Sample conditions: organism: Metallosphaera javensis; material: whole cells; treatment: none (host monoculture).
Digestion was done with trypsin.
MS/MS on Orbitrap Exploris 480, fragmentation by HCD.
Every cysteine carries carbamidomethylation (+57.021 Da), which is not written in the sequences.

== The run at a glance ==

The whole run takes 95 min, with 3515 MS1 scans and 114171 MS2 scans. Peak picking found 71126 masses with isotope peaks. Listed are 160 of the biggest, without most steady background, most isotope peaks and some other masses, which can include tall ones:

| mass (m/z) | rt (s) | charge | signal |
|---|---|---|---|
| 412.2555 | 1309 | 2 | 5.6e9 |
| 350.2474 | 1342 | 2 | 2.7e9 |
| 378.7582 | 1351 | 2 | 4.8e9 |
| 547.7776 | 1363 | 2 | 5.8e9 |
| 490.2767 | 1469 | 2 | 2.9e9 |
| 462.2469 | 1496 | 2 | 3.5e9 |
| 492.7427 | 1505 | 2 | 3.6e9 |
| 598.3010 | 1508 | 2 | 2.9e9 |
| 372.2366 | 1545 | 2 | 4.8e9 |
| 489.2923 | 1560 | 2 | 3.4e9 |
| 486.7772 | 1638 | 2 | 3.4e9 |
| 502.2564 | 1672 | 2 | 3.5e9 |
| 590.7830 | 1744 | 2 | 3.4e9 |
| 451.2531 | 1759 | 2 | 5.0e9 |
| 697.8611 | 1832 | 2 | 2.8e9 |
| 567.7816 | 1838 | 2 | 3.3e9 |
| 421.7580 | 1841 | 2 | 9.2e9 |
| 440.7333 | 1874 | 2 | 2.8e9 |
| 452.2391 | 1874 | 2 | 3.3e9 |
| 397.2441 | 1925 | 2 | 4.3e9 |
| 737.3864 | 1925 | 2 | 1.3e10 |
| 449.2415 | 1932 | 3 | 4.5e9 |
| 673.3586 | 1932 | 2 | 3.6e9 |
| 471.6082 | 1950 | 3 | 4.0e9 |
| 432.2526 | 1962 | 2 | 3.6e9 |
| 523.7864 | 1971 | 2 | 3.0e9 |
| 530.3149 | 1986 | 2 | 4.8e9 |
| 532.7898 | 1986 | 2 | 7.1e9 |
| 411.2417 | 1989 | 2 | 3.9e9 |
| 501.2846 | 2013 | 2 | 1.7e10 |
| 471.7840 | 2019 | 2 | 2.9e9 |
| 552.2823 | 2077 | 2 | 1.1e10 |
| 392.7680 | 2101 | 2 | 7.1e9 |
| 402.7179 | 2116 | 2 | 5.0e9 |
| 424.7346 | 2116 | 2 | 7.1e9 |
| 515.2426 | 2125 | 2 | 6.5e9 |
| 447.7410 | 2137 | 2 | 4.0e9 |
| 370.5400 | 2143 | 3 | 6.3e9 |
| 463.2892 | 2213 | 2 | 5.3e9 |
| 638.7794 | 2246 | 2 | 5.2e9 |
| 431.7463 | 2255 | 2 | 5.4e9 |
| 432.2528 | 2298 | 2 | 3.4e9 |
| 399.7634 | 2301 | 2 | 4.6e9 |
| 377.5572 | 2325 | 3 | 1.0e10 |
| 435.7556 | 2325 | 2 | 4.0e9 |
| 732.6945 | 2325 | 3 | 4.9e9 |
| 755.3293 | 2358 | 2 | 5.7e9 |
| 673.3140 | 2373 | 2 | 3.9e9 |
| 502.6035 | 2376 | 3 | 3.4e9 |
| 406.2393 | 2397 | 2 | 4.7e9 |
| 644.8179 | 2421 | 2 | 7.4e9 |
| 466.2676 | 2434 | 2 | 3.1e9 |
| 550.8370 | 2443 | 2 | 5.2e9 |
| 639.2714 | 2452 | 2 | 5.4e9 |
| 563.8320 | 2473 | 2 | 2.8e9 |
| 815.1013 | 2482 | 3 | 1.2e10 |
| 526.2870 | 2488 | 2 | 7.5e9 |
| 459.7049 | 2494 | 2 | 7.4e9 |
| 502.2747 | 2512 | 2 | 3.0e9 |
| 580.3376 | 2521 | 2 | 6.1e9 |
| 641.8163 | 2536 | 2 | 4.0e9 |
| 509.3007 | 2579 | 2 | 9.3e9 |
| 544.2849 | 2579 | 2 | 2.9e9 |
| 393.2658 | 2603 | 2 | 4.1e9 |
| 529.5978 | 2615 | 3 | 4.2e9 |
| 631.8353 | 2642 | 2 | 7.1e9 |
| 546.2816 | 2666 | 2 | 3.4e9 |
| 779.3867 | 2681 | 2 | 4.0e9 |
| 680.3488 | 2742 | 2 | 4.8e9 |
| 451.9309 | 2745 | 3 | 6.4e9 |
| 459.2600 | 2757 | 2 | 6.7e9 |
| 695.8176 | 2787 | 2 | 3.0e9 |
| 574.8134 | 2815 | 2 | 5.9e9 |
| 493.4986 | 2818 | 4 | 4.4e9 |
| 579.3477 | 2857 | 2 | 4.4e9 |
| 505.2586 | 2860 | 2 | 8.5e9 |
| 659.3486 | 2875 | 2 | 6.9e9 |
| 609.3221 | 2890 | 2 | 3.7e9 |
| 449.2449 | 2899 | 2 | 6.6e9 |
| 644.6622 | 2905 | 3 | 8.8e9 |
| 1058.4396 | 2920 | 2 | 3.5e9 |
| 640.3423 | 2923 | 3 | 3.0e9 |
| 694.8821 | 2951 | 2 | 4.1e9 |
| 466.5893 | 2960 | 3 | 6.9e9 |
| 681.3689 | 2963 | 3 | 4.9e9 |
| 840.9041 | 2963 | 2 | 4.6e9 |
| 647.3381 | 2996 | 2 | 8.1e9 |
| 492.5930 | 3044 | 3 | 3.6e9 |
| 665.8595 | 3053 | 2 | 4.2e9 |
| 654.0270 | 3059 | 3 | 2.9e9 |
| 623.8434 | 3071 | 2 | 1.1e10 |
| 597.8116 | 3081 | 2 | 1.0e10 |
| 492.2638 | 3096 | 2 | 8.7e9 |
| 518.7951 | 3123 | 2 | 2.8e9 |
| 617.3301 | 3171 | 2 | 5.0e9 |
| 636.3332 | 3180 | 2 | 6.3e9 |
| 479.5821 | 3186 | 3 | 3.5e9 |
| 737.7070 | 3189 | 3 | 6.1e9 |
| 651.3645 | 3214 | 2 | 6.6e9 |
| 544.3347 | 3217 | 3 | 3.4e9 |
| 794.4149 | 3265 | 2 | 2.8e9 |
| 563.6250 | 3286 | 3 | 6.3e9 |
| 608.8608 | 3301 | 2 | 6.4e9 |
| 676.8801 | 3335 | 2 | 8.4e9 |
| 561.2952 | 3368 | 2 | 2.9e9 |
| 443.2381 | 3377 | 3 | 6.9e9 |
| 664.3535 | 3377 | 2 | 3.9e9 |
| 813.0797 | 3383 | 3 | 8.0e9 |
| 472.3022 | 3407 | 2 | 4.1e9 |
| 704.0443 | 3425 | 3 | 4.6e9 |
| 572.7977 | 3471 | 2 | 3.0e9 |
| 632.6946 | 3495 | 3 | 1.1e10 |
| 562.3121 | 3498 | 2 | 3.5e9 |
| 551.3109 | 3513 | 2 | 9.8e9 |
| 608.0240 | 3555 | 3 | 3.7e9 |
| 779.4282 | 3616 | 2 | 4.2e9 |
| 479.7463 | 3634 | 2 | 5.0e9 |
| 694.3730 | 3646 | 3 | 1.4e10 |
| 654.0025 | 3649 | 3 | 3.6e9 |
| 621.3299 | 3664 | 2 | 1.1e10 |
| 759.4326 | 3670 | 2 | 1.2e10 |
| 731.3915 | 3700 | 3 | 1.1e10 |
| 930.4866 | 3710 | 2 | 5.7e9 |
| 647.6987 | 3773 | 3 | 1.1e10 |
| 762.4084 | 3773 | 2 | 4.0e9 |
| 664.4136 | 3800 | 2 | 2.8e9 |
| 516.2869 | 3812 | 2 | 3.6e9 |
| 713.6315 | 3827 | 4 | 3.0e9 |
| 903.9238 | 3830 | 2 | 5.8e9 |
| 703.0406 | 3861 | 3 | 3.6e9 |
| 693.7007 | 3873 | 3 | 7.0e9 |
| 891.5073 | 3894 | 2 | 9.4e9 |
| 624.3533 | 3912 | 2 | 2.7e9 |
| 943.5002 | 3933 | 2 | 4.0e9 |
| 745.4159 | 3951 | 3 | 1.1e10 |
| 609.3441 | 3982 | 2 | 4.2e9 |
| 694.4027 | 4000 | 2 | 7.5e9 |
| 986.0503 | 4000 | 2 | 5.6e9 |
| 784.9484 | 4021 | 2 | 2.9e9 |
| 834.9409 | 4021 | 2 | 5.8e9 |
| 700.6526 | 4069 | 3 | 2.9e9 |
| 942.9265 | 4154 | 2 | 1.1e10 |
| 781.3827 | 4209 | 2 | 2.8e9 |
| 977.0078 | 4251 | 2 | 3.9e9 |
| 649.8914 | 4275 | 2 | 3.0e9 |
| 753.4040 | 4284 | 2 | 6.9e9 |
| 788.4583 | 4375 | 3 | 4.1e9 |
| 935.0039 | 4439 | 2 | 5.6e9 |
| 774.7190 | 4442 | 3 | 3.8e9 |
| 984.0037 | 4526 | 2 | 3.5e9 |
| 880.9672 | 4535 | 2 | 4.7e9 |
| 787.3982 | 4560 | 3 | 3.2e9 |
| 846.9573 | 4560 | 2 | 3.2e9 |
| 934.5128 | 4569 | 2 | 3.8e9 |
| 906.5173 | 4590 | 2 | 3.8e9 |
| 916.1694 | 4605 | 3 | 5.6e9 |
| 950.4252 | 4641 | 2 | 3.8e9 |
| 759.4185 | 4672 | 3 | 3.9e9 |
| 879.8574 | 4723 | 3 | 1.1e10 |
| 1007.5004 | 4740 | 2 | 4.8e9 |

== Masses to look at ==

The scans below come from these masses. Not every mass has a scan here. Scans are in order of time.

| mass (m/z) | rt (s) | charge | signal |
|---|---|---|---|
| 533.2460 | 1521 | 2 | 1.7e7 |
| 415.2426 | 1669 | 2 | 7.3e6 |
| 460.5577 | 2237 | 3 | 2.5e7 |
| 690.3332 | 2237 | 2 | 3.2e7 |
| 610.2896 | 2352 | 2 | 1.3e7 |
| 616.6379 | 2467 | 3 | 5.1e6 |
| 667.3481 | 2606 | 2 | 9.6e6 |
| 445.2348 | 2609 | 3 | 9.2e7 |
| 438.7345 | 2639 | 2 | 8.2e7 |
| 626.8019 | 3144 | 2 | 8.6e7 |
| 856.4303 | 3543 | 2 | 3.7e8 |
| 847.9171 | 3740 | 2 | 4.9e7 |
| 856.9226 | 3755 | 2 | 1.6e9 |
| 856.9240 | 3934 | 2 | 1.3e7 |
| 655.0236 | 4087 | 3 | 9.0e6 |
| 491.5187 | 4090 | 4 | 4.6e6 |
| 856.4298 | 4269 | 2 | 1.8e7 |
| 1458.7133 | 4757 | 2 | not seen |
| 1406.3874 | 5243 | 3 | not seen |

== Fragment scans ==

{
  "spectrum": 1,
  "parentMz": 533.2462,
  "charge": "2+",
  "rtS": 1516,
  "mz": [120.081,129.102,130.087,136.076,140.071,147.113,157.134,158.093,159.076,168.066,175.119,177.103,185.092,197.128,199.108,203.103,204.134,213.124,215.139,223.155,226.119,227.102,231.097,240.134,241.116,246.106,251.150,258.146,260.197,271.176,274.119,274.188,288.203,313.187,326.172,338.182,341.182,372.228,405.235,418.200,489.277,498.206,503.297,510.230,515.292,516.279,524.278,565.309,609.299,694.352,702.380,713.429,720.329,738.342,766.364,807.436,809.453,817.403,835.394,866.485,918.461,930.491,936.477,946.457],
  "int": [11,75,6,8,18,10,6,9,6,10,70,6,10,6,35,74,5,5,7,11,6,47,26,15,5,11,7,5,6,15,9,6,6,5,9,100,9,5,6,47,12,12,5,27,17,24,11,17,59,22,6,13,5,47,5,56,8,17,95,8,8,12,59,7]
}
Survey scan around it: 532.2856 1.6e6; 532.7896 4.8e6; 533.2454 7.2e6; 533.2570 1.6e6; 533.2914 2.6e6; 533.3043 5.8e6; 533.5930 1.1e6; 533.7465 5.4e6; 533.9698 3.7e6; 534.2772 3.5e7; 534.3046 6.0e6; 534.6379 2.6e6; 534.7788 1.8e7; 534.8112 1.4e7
First choice: TEPEVGDYR
Reliability: firm, 99%
Could also be: none
Ion assignments:
175.119	y1
338.182	y2
510.230	y4
609.299	y5
738.342	y6
835.394	y7
418.200	y7(2+)
231.097	b2
158.093	y1-17
720.329	y6-18
203.103	a2
199.108	internal EP-28
227.102	internal EP
326.172	internal PEV
136.076	Imm-Y

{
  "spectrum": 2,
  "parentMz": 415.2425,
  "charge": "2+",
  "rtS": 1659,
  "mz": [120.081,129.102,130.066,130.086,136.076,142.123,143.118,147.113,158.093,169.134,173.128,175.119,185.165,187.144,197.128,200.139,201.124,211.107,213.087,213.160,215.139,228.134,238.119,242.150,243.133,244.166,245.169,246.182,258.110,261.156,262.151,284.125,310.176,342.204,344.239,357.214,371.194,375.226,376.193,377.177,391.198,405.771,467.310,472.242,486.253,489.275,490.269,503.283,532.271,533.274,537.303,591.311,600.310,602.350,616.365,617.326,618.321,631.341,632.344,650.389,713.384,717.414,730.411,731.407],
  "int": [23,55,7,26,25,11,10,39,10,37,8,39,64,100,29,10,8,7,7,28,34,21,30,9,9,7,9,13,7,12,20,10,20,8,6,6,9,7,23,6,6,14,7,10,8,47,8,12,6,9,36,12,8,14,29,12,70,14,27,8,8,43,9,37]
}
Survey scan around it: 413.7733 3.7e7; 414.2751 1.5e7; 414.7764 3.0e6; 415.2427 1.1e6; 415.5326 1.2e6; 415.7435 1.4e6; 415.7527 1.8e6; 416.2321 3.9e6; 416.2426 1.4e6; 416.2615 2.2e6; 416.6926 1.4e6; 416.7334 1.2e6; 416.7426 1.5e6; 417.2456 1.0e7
First choice: VQIDINK
Reliability: fair, 80%
Could also be: none
Ion assignments:
147.113	y1
261.156	y2
602.350	y5
730.411	y6
228.134	b2
129.102	y1-18
130.086	y1-17
357.214	y3-17
472.242	y4-17
713.384	y6-17
211.107	b2-17
200.139	a2

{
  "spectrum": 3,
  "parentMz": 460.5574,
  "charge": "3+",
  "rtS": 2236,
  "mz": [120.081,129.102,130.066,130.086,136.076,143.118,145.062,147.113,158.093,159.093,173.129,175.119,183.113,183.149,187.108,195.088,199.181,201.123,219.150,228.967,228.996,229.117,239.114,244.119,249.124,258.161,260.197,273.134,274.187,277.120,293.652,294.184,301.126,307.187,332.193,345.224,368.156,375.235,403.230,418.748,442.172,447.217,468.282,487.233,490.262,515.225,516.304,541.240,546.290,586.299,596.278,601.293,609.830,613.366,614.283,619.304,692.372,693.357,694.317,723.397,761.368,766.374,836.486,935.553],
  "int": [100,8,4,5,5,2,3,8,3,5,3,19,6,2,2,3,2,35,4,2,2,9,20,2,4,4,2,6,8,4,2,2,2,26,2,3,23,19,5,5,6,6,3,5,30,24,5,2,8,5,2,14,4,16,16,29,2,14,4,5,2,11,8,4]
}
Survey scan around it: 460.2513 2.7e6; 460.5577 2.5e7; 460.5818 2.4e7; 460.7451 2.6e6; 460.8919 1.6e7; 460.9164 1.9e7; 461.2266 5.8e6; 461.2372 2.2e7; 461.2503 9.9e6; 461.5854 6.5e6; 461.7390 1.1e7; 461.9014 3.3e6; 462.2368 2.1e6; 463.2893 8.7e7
First choice: THEFVFEDTVR
Reliability: firm, 99%
Could also be: none
Ion assignments:
175.119	y1
274.187	y2
375.235	y3
490.262	y4
619.304	y5
766.374	y6
239.114	b2
368.156	b3
515.225	b4
761.368	b6
158.093	y1-17
601.293	y5-18
596.278	b5-18
487.233	a4
173.129	internal TV-28
183.113	internal TV-18
201.123	internal TV
249.124	internal EF-28
277.120	internal EF
120.081	Imm-F

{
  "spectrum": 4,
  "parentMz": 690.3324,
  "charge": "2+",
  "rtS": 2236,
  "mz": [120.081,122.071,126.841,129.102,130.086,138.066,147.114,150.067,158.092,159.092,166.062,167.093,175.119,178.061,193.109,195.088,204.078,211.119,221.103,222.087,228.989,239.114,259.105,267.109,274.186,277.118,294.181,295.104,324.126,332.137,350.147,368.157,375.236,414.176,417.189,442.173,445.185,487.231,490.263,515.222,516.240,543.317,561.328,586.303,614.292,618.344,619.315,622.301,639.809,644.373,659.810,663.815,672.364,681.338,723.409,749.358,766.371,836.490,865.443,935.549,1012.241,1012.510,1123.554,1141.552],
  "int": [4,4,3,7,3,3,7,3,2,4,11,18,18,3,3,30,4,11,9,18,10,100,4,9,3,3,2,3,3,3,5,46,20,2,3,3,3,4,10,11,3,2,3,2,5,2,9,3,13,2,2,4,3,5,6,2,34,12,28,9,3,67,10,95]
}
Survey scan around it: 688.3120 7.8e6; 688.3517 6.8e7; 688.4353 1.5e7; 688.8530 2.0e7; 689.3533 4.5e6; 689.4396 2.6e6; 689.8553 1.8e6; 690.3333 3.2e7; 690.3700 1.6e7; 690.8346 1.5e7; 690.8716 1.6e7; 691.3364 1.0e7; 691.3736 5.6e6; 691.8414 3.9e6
The same neutral mass as scan 3, in a different charge state and at about the same time. The peaks in common include scan 3's b2, b3, b4, y1, y2, y3, y4 and y6.
First choice: THEFVFEDTVR
Reliability: firm, 99%
Could also be: none
Ion assignments:
175.119	y1
274.186	y2
375.236	y3
490.263	y4
766.371	y6
865.443	y7
1012.510	y8
1141.552	y9
639.809	y10(2+)
239.114	b2
368.157	b3
515.222	b4
614.292	b5
158.092	y1-17
221.103	b2-18
350.147	b3-18
211.119	a2
487.231	a4
267.109	internal HE
277.118	internal EF
414.176	internal HEF
120.081	Imm-F

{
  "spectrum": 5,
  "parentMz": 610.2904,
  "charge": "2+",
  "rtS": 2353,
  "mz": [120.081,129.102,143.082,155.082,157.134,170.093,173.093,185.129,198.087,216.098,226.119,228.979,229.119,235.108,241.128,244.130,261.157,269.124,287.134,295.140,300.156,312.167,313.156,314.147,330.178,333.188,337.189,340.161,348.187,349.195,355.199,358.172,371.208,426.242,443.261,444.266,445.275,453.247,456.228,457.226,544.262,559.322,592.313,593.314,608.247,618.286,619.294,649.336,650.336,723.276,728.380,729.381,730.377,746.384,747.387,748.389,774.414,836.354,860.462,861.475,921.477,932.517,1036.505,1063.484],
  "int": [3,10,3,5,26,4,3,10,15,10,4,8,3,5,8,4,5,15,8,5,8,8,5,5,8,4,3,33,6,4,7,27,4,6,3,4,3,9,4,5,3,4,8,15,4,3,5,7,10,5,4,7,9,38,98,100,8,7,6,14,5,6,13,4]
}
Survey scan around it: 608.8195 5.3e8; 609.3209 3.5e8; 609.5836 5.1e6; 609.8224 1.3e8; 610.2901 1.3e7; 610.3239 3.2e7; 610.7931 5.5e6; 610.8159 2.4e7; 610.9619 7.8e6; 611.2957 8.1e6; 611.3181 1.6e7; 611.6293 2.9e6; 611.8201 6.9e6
First choice: GVGGLLDCDGTR
Reliability: good, 90%
Could also be: none
Ion assignments:
333.188	y3
608.247	y5
723.276	y6
836.354	y7
1063.484	y10
129.102	a2
Probably mixed in: GGTAAIPGPFGSGK (2+, m/z 608.82): b3 216.098, b4 287.134, y4 348.187, b5 358.172, y6 592.313, y8 746.384

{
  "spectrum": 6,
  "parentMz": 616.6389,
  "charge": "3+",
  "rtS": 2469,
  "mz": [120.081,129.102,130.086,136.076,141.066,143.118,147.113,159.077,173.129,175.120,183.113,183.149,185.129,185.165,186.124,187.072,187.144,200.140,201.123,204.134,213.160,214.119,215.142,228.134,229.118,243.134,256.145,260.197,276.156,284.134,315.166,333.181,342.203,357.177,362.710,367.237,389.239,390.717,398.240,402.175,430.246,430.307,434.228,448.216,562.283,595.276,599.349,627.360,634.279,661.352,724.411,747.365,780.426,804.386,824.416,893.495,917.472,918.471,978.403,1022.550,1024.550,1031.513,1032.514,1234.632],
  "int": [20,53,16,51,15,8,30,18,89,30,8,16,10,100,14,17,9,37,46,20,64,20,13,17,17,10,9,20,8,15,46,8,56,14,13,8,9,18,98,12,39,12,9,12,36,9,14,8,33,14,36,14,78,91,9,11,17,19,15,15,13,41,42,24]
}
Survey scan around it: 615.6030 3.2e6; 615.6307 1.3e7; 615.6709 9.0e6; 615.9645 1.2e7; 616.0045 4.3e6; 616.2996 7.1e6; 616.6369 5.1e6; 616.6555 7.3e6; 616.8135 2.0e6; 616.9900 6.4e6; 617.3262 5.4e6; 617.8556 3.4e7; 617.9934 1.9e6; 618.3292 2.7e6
First choice: no confident match

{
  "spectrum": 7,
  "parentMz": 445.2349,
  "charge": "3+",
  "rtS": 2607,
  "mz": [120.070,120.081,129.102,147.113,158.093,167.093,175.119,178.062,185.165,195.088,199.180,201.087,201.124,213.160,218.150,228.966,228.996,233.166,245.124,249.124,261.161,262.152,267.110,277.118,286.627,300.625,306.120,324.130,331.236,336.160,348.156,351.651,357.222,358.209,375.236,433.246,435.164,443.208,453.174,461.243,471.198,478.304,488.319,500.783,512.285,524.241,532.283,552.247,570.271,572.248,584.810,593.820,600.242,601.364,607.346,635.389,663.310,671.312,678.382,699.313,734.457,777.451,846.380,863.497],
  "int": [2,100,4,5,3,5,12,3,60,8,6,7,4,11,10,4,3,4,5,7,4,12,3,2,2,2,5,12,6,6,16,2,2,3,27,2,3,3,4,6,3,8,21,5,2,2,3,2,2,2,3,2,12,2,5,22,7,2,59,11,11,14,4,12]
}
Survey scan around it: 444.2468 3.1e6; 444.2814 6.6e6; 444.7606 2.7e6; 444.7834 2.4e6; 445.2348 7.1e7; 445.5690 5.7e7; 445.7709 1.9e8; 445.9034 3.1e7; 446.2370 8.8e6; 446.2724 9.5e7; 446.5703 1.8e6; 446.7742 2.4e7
First choice: FEGHEVFLLSR
Reliability: firm, 99%
Could also be: none
Ion assignments:
175.119	y1
262.152	y2
375.236	y3
488.319	y4
635.389	y5
734.457	y6
863.497	y7
500.783	y8(2+)
593.820	y10(2+)
277.118	b2
471.198	b4
600.242	b5
300.625	b5(2+)
699.313	b6
846.380	b7
158.093	y1-17
245.124	y2-17
357.222	y3-18
358.209	y3-17
584.810	y10-18(2+)
249.124	a2
443.208	a4
572.248	a5
671.312	a6
167.093	internal GH-28
195.088	internal GH
201.124	internal LS
233.166	internal FL-28
261.161	internal FL
267.110	internal HE
306.120	internal EGH-18
324.130	internal EGH
453.174	internal EGHE
120.081	Imm-F
Probably mixed in: LVAEFLAK (2+, m/z 445.77): y1 147.113, b2 213.160, y2 218.150, y3 331.236, y4 478.304, y5 607.346, y6 678.382, y7 777.451

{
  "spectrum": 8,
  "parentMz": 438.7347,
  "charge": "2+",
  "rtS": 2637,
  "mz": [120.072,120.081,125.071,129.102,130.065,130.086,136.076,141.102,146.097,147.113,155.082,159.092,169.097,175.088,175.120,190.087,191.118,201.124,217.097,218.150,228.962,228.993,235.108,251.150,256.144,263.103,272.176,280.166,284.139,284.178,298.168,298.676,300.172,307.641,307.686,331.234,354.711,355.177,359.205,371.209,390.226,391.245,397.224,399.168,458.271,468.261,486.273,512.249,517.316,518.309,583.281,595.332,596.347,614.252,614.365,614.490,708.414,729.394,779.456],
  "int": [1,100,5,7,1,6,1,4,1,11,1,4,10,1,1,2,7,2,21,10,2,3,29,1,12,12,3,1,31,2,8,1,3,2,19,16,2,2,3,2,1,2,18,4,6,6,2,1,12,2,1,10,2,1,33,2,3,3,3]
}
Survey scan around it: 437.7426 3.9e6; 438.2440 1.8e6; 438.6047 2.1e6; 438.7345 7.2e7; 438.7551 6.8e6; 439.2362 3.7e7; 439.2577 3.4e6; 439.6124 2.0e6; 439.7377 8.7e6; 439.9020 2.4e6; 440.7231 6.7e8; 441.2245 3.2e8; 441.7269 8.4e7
First choice: FDPWLAK
Reliability: firm, 99%
Could also be: none
Ion assignments:
147.113	y1
218.150	y2
331.234	y3
517.316	y4
614.365	y5
307.686	y5(2+)
729.394	y6
263.103	b2
129.102	y1-18
130.086	y1-17
201.124	y2-17
235.108	a2
256.144	internal PW-28
272.176	internal WL-28
284.139	internal PW
300.172	internal WL
371.209	internal WLA
397.224	internal PWL
399.168	internal DPW
468.261	internal PWLA
512.249	internal DPWL
120.081	Imm-F
159.092	Imm-W

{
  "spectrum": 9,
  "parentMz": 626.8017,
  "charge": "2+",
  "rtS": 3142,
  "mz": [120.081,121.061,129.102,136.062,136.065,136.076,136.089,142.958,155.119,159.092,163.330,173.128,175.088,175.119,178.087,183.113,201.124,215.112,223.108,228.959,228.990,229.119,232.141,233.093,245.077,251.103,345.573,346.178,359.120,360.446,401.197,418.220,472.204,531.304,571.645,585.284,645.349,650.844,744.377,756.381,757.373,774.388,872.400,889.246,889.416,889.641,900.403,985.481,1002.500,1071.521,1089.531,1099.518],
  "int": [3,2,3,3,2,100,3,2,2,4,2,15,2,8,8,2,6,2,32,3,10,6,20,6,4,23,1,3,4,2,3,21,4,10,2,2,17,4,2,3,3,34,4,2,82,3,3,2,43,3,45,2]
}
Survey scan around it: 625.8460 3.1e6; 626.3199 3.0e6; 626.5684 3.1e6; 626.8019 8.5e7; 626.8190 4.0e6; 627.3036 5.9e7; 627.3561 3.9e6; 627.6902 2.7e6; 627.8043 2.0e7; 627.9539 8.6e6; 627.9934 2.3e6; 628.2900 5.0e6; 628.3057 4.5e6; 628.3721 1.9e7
First choice: YSIDENLWGR
Reliability: firm, 99%
Could also be: none
Ion assignments:
175.119	y1
232.141	y2
418.220	y3
531.304	y4
645.349	y5
774.388	y6
889.416	y7
1002.500	y8
1089.531	y9
251.103	b2
215.112	y2-17
401.197	y3-17
756.381	y6-18
985.481	y8-17
1071.521	y9-18
233.093	b2-18
346.178	b3-18
223.108	a2
173.128	internal SI-28
183.113	internal SI-18
201.124	internal SI
229.119	internal ID
245.077	internal DE
359.120	internal DEN
472.204	internal IDEN
136.076	Imm-Y
159.092	Imm-W

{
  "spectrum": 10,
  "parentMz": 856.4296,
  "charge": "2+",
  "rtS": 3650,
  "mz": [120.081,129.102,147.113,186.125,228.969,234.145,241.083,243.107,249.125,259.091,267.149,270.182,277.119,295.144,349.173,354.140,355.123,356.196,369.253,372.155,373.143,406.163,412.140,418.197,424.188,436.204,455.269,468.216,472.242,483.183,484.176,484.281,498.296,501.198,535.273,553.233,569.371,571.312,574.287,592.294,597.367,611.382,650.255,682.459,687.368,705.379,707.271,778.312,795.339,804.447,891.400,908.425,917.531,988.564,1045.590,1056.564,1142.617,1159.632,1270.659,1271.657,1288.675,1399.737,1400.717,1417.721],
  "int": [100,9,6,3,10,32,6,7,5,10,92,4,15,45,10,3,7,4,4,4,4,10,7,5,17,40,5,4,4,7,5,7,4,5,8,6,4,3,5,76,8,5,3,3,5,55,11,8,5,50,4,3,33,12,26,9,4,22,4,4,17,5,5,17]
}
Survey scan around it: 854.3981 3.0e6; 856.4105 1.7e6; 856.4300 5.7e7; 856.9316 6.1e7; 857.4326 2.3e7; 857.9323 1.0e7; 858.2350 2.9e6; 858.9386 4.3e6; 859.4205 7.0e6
First choice: FFEENGAIVIGVSDSK
Reliability: firm, 99%
Could also be: none
Ion assignments:
147.113	y1
234.145	y2
349.173	y3
436.204	y4
535.273	y5
592.294	y6
705.379	y7
804.447	y8
917.531	y9
988.564	y10
1045.590	y11
1159.632	y12
1288.675	y13
1417.721	y14
295.144	b2
424.188	b3
553.233	b4
795.339	b7
129.102	y1-18
418.197	y4-18
574.287	y6-18
687.368	y7-18
1142.617	y12-17
571.312	y12-18(2+)
1270.659	y13-18
1271.657	y13-17
707.271	b6-17
778.312	b7-17
267.149	a2
241.083	internal EE-18
243.107	internal NGA
249.125	internal FE-28
259.091	internal EE
270.182	internal VIG
277.119	internal FE
356.196	internal NGAI
369.253	internal VIGV
372.155	internal ENGA
406.163	internal FEE
120.081	Imm-F

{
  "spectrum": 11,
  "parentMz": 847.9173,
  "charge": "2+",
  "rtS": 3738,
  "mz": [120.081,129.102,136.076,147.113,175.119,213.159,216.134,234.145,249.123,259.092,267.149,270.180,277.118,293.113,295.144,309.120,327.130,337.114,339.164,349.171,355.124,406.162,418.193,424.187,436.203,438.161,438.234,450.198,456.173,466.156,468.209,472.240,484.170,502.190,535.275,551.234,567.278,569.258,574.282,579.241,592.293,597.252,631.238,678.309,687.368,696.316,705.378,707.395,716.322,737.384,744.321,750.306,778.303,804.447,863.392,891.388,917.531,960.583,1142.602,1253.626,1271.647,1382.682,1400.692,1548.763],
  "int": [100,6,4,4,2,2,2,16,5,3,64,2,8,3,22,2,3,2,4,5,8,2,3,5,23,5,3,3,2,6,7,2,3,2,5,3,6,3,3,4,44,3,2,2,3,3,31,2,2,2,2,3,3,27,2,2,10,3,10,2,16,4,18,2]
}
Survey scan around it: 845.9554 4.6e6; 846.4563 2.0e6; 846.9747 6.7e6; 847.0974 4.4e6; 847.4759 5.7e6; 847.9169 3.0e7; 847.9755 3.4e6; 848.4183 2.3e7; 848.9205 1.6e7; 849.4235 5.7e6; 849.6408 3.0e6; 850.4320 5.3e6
Compared with scan 10, the neutral mass is about 17.02 Da lighter. Recurring here: that scan's y2, y3, y4, y5, y6, y7, y8 and y9. Moved by the same mass: scan 10's b7 to 778.303, y12 to 1142.602, y13 to 1271.647, y14 to 1400.692.
First choice: FFEEN[Ammonia-loss]GAIVIGVSDSK
Reliability: fair, 70%
Could also be: none
Ion assignments:
147.113	y1
234.145	y2
349.171	y3
436.203	y4
535.275	y5
592.293	y6
705.378	y7
804.447	y8
917.531	y9
1142.602	y12
1271.647	y13
1400.692	y14
295.144	b2
424.187	b3
778.303	b7
891.388	b8
129.102	y1-18
216.134	y2-18
418.193	y4-18
574.282	y6-18
687.368	y7-18
1253.626	y13-18
1382.682	y14-18
267.149	a2
750.306	a7
863.392	a8
213.159	internal IV
249.123	internal FE-28
259.092	internal EE
270.180	internal VIG
277.118	internal FE
339.164	internal N[Ammonia-loss]GAI
355.124	internal EN[Ammonia-loss]GA
406.162	internal FEE
120.081	Imm-F

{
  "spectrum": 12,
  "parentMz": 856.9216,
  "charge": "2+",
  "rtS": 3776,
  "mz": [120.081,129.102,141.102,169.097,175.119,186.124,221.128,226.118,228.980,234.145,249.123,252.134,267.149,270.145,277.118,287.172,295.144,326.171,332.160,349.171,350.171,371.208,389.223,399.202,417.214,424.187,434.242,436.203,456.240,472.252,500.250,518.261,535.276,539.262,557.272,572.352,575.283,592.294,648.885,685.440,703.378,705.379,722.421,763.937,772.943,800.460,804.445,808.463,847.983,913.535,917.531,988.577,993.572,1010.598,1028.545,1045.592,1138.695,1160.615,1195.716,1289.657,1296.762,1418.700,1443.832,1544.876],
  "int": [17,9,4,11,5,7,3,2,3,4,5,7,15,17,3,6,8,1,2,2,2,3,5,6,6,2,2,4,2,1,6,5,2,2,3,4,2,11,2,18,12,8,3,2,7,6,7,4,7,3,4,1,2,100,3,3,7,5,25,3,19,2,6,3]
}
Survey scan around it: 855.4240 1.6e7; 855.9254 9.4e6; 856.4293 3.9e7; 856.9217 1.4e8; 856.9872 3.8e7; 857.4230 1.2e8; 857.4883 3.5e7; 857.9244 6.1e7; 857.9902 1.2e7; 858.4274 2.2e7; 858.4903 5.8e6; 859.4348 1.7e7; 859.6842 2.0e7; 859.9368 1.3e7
Against scan 10, this peptide measures about 0.98 Da heavier. Recurring here: that scan's y4, y5, y6, y7, y8, y9, y10 and y11. Moved by the same mass: scan 10's y12 to 1160.615, y13 to 1289.657, y14 to 1418.700.
First choice: FFEEN[Deamidated]GAIVIGVSDSK
Reliability: firm, 99%
Could also be: none
Ion assignments:
234.145	y2
349.171	y3
436.203	y4
535.276	y5
592.294	y6
705.379	y7
804.445	y8
917.531	y9
988.577	y10
1045.592	y11
1160.615	y12
1289.657	y13
1418.700	y14
295.144	b2
424.187	b3
129.102	y1-18
267.149	a2
120.081	Imm-F

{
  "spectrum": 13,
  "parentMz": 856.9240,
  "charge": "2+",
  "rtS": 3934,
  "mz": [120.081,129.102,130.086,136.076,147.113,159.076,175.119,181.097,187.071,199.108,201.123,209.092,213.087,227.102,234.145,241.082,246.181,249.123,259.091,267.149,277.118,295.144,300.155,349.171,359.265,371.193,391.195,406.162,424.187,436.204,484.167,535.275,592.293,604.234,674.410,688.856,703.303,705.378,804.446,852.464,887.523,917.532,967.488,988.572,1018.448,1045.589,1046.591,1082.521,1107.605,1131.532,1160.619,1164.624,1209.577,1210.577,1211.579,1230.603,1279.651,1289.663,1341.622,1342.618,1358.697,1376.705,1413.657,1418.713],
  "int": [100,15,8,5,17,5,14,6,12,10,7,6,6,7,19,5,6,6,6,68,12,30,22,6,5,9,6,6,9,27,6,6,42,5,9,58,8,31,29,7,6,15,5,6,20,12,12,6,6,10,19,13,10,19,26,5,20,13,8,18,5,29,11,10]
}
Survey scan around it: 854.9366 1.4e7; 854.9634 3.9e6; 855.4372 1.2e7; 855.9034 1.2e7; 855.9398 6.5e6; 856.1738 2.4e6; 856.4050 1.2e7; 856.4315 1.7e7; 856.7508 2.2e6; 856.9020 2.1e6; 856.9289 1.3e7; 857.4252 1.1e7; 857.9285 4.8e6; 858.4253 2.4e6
The same precursor as scan 12, but 3 min later. Shared peaks include that scan's y7, y8, y9, y10, y11, y12, y13 and y14.
First choice: FFEEN[Deamidated]GAIVIGVSDSK
Reliability: firm, 99%
Could also be: none
Ion assignments:
147.113	y1
234.145	y2
349.171	y3
436.204	y4
535.275	y5
592.293	y6
705.378	y7
804.446	y8
917.532	y9
988.572	y10
1045.589	y11
1160.619	y12
1289.663	y13
1418.713	y14
295.144	b2
424.187	b3
129.102	y1-18
130.086	y1-17
267.149	a2
241.082	internal EE-18
249.123	internal FE-28
259.091	internal EE
277.118	internal FE
406.162	internal FEE
120.081	Imm-F
1046.591	y11 M+1

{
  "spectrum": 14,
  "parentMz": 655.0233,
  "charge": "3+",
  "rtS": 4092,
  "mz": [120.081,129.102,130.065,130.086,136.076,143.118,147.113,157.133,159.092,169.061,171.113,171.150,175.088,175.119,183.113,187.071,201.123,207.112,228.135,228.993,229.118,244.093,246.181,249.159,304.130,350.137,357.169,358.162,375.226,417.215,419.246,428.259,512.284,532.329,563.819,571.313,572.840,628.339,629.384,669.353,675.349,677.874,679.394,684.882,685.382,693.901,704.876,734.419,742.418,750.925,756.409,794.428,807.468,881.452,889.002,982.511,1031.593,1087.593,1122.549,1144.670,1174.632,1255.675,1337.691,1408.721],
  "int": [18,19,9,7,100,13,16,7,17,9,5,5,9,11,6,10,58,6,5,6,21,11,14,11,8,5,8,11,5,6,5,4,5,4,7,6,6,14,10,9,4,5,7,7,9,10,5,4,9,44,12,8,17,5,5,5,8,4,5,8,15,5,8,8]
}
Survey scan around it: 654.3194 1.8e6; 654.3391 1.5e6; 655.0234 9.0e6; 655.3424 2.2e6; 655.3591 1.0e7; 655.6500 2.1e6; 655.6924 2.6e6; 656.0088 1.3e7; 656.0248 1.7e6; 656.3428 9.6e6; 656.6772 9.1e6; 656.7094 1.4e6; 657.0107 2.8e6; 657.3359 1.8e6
First choice: EGYINELLTK[Methyl]LYHEVK
Reliability: good, 85%
Could also be: none
Ion assignments:
147.113	y1
246.181	y2
375.226	y3
512.284	y4
675.349	y5
1031.593	y8
1144.670	y9
572.840	y9(2+)
629.384	y10(2+)
693.901	y11(2+)
750.925	y12(2+)
807.468	y13(2+)
889.002	y14(2+)
187.071	b2
350.137	b3
129.102	y1-18
130.086	y1-17
685.382	y11-17(2+)
742.418	y12-17(2+)
169.061	b2-18
201.123	internal EV-28
228.135	internal IN
229.118	internal EV
244.093	internal NE
136.076	Imm-Y

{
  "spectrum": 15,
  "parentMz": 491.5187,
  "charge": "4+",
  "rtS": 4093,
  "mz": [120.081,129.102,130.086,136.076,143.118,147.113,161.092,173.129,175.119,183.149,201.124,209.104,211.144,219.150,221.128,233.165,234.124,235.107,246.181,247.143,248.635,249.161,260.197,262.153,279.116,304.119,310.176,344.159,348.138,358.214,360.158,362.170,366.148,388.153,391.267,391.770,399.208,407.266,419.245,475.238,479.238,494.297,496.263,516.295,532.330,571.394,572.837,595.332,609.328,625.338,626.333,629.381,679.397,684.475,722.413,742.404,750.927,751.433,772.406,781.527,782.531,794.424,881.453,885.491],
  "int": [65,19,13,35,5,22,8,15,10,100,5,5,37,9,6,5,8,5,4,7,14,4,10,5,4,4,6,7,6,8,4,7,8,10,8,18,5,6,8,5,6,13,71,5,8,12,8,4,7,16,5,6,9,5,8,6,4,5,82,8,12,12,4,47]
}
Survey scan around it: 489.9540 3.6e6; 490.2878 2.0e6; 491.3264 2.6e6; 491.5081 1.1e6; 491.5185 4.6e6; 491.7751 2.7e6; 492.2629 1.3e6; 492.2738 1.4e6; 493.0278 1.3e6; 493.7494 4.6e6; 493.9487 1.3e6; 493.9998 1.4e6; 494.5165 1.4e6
First choice: EGYINELLTK[Methyl]LYHEVK
Reliability: speculative, 25%
Could also be: EGYINELLTKLYHE[Methyl]VK (speculative, 10%)
Positional isomers that this scan does not fully resolve.
Ion assignments (first sequence):
147.113	y1
246.181	y2
516.295	y8(2+)
572.837	y9(2+)
629.381	y10(2+)
750.927	y12(2+)
129.102	y1-18
130.086	y1-17
742.404	y12-17(2+)
136.076	Imm-Y
751.433	y12(2+) M+1

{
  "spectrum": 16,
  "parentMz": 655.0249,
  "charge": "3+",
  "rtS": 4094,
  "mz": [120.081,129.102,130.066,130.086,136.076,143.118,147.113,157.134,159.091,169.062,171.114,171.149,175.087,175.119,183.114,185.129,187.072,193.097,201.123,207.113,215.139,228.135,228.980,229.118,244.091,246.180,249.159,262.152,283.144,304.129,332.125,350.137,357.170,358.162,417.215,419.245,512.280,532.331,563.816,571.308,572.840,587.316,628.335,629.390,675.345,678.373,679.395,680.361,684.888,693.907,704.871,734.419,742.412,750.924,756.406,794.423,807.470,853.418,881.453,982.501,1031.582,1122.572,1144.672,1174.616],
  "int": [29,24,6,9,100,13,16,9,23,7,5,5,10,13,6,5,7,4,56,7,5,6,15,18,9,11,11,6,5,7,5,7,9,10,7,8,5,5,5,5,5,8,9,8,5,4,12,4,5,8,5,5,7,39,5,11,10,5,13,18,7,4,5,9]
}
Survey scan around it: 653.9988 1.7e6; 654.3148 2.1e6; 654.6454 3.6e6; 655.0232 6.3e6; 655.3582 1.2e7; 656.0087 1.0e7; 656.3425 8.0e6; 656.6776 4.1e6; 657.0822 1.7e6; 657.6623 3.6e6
The same precursor as scan 14 and at about the same time. Shared peaks include scan 14's y5, y8, y9, y9(2+), y10(2+), y11(2+), y12(2+) and y13(2+).
First choice: EGYINELLTK[Methyl]LYHEVK
Reliability: good, 85%
Could also be: none
Ion assignments:
147.113	y1
246.180	y2
512.280	y4
675.345	y5
1031.582	y8
1144.672	y9
572.840	y9(2+)
629.390	y10(2+)
693.907	y11(2+)
750.924	y12(2+)
807.470	y13(2+)
187.072	b2
350.137	b3
129.102	y1-18
130.086	y1-17
684.888	y11-18(2+)
742.412	y12-17(2+)
169.062	b2-18
332.125	b3-18
136.076	Imm-Y

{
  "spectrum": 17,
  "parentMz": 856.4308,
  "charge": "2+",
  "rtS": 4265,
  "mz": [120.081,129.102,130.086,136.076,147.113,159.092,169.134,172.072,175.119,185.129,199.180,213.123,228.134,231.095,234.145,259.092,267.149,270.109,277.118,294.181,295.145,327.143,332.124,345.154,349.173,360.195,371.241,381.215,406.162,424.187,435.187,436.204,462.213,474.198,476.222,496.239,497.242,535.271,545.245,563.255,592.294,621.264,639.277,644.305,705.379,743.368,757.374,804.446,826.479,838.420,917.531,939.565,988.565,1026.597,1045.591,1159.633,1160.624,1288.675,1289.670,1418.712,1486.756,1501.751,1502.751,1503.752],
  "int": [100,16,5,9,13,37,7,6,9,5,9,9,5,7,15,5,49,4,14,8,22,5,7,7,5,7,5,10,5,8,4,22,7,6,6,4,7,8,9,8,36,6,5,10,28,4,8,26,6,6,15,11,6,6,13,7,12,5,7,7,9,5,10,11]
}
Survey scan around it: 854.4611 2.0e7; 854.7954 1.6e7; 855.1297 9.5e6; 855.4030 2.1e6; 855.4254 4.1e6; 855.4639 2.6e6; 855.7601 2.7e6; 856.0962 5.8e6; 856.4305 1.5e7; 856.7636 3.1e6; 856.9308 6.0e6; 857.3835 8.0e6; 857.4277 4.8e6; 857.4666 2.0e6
Same precursor as scan 10, but 10 min later. Shared peaks include that scan's y6, y7, y8, y9, y10, y11, y12 and y13.
First choice: FFEENGAIVIGVSDSK
Reliability: firm, 99%
Could also be: none
Ion assignments:
147.113	y1
234.145	y2
349.173	y3
436.204	y4
535.271	y5
592.294	y6
705.379	y7
804.446	y8
917.531	y9
988.565	y10
1045.591	y11
1159.633	y12
1288.675	y13
295.145	b2
424.187	b3
129.102	y1-18
130.086	y1-17
267.149	a2
172.072	internal NG
185.129	internal AI
259.092	internal EE
277.118	internal FE
406.162	internal FEE
120.081	Imm-F
1289.670	y13 M+1

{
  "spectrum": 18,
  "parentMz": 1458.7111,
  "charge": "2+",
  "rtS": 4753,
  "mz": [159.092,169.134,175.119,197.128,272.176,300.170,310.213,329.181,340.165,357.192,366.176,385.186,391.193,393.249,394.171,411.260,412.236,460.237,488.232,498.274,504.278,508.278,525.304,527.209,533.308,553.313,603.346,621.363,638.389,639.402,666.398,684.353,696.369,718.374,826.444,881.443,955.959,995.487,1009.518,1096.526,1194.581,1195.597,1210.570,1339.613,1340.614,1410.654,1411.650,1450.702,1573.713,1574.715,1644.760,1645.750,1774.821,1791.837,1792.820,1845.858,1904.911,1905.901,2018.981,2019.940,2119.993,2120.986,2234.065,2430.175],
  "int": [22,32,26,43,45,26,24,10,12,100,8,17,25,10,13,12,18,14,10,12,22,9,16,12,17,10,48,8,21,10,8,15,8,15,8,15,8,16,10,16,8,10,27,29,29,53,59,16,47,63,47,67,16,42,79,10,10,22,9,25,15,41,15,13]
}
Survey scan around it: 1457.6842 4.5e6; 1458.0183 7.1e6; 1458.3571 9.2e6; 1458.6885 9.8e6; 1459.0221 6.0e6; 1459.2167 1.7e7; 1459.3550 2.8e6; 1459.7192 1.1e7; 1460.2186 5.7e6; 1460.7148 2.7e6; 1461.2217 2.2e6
First choice: WIGMPVITNLFAYAENTNYDVLSER
Reliability: firm, 99%
Could also be: none
Ion assignments:
175.119	y1
391.193	y3
504.278	y4
603.346	y5
718.374	y6
881.443	y7
995.487	y8
1096.526	y9
1210.570	y10
1339.613	y11
1410.654	y12
1573.713	y13
1644.760	y14
1904.911	y16
2119.993	y18
300.170	b2
357.192	b3
488.232	b4
684.353	b6
272.176	a2
460.237	a4
169.134	internal PV-28
197.128	internal PV
310.213	internal PVI
329.181	internal ITN
411.260	internal PVIT
525.304	internal PVITN
638.389	internal PVITNL
159.092	Imm-W
1340.614	y11 M+1
1411.650	y12 M+1
1574.715	y13 M+1
1645.750	y14 M+1
1905.901	y16 M+1

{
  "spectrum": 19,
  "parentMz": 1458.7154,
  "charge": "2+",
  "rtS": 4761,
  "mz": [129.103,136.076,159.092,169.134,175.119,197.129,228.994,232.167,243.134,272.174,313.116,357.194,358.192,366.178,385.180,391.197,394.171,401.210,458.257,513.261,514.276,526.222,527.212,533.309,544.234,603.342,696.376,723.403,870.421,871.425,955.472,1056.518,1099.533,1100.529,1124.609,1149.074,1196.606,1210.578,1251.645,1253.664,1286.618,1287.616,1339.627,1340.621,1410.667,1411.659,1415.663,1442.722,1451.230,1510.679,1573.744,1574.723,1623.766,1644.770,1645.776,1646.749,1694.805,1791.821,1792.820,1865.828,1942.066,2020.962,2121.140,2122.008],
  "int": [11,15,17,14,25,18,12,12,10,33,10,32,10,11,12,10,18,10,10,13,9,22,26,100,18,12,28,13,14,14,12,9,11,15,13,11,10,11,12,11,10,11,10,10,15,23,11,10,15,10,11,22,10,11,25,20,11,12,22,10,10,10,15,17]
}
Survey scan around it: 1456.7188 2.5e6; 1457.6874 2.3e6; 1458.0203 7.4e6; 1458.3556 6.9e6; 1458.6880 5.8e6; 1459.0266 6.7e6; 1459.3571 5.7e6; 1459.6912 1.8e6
The same precursor as scan 18 and at about the same time. Shared peaks include scan 18's y1, y3, y5, y10, y11, y12, y13 and y14.
First choice: WIGMPVITNLFAYAENTNYDVLSER
Reliability: good, 90%
Could also be: none
Ion assignments:
175.119	y1
391.197	y3
603.342	y5
1210.578	y10
1339.627	y11
1410.667	y12
1573.744	y13
1644.770	y14
1791.821	y15
357.194	b3
272.174	a2
136.076	Imm-Y
159.092	Imm-W
1340.621	y11 M+1
1411.659	y12 M+1
1792.820	y15 M+1

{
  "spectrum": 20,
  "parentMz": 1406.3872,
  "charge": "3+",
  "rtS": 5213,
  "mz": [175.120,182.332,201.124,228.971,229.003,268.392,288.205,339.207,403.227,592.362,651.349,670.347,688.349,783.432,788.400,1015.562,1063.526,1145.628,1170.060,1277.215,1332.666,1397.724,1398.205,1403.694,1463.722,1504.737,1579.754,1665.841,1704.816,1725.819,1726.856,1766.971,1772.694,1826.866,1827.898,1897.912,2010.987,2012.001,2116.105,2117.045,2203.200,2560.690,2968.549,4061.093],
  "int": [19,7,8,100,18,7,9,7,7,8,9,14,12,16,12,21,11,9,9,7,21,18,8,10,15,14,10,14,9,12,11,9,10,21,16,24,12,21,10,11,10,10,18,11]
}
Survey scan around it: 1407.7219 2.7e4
First choice: unidentified

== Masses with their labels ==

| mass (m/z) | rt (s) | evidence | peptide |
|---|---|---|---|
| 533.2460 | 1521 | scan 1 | TEPEVGDYR |
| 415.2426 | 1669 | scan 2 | VQIDINK (uncertain) |
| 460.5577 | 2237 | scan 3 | THEFVFEDTVR |
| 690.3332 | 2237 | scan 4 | THEFVFEDTVR |
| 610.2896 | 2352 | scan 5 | GVGGLLDCDGTR |
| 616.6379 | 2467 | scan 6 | unknown |
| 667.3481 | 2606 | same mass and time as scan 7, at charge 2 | FEGHEVFLLSR |
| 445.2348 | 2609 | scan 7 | FEGHEVFLLSR |
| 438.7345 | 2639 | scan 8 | FDPWLAK |
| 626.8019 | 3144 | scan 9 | YSIDENLWGR |
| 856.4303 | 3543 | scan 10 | FFEENGAIVIGVSDSK |
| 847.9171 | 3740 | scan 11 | FFEEN[Ammonia-loss]GAIVIGVSDSK (uncertain) |
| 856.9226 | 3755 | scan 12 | FFEEN[Deamidated]GAIVIGVSDSK |
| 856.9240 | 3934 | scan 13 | FFEEN[Deamidated]GAIVIGVSDSK |
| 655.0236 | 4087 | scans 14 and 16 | EGYINELLTK[Methyl]LYHEVK |
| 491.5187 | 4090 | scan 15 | EGYINELLTK[Methyl]LYHEVK (only a guess) |
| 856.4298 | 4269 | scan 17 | FFEENGAIVIGVSDSK |
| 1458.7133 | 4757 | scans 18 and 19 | WIGMPVITNLFAYAENTNYDVLSER |
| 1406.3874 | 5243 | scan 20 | unknown |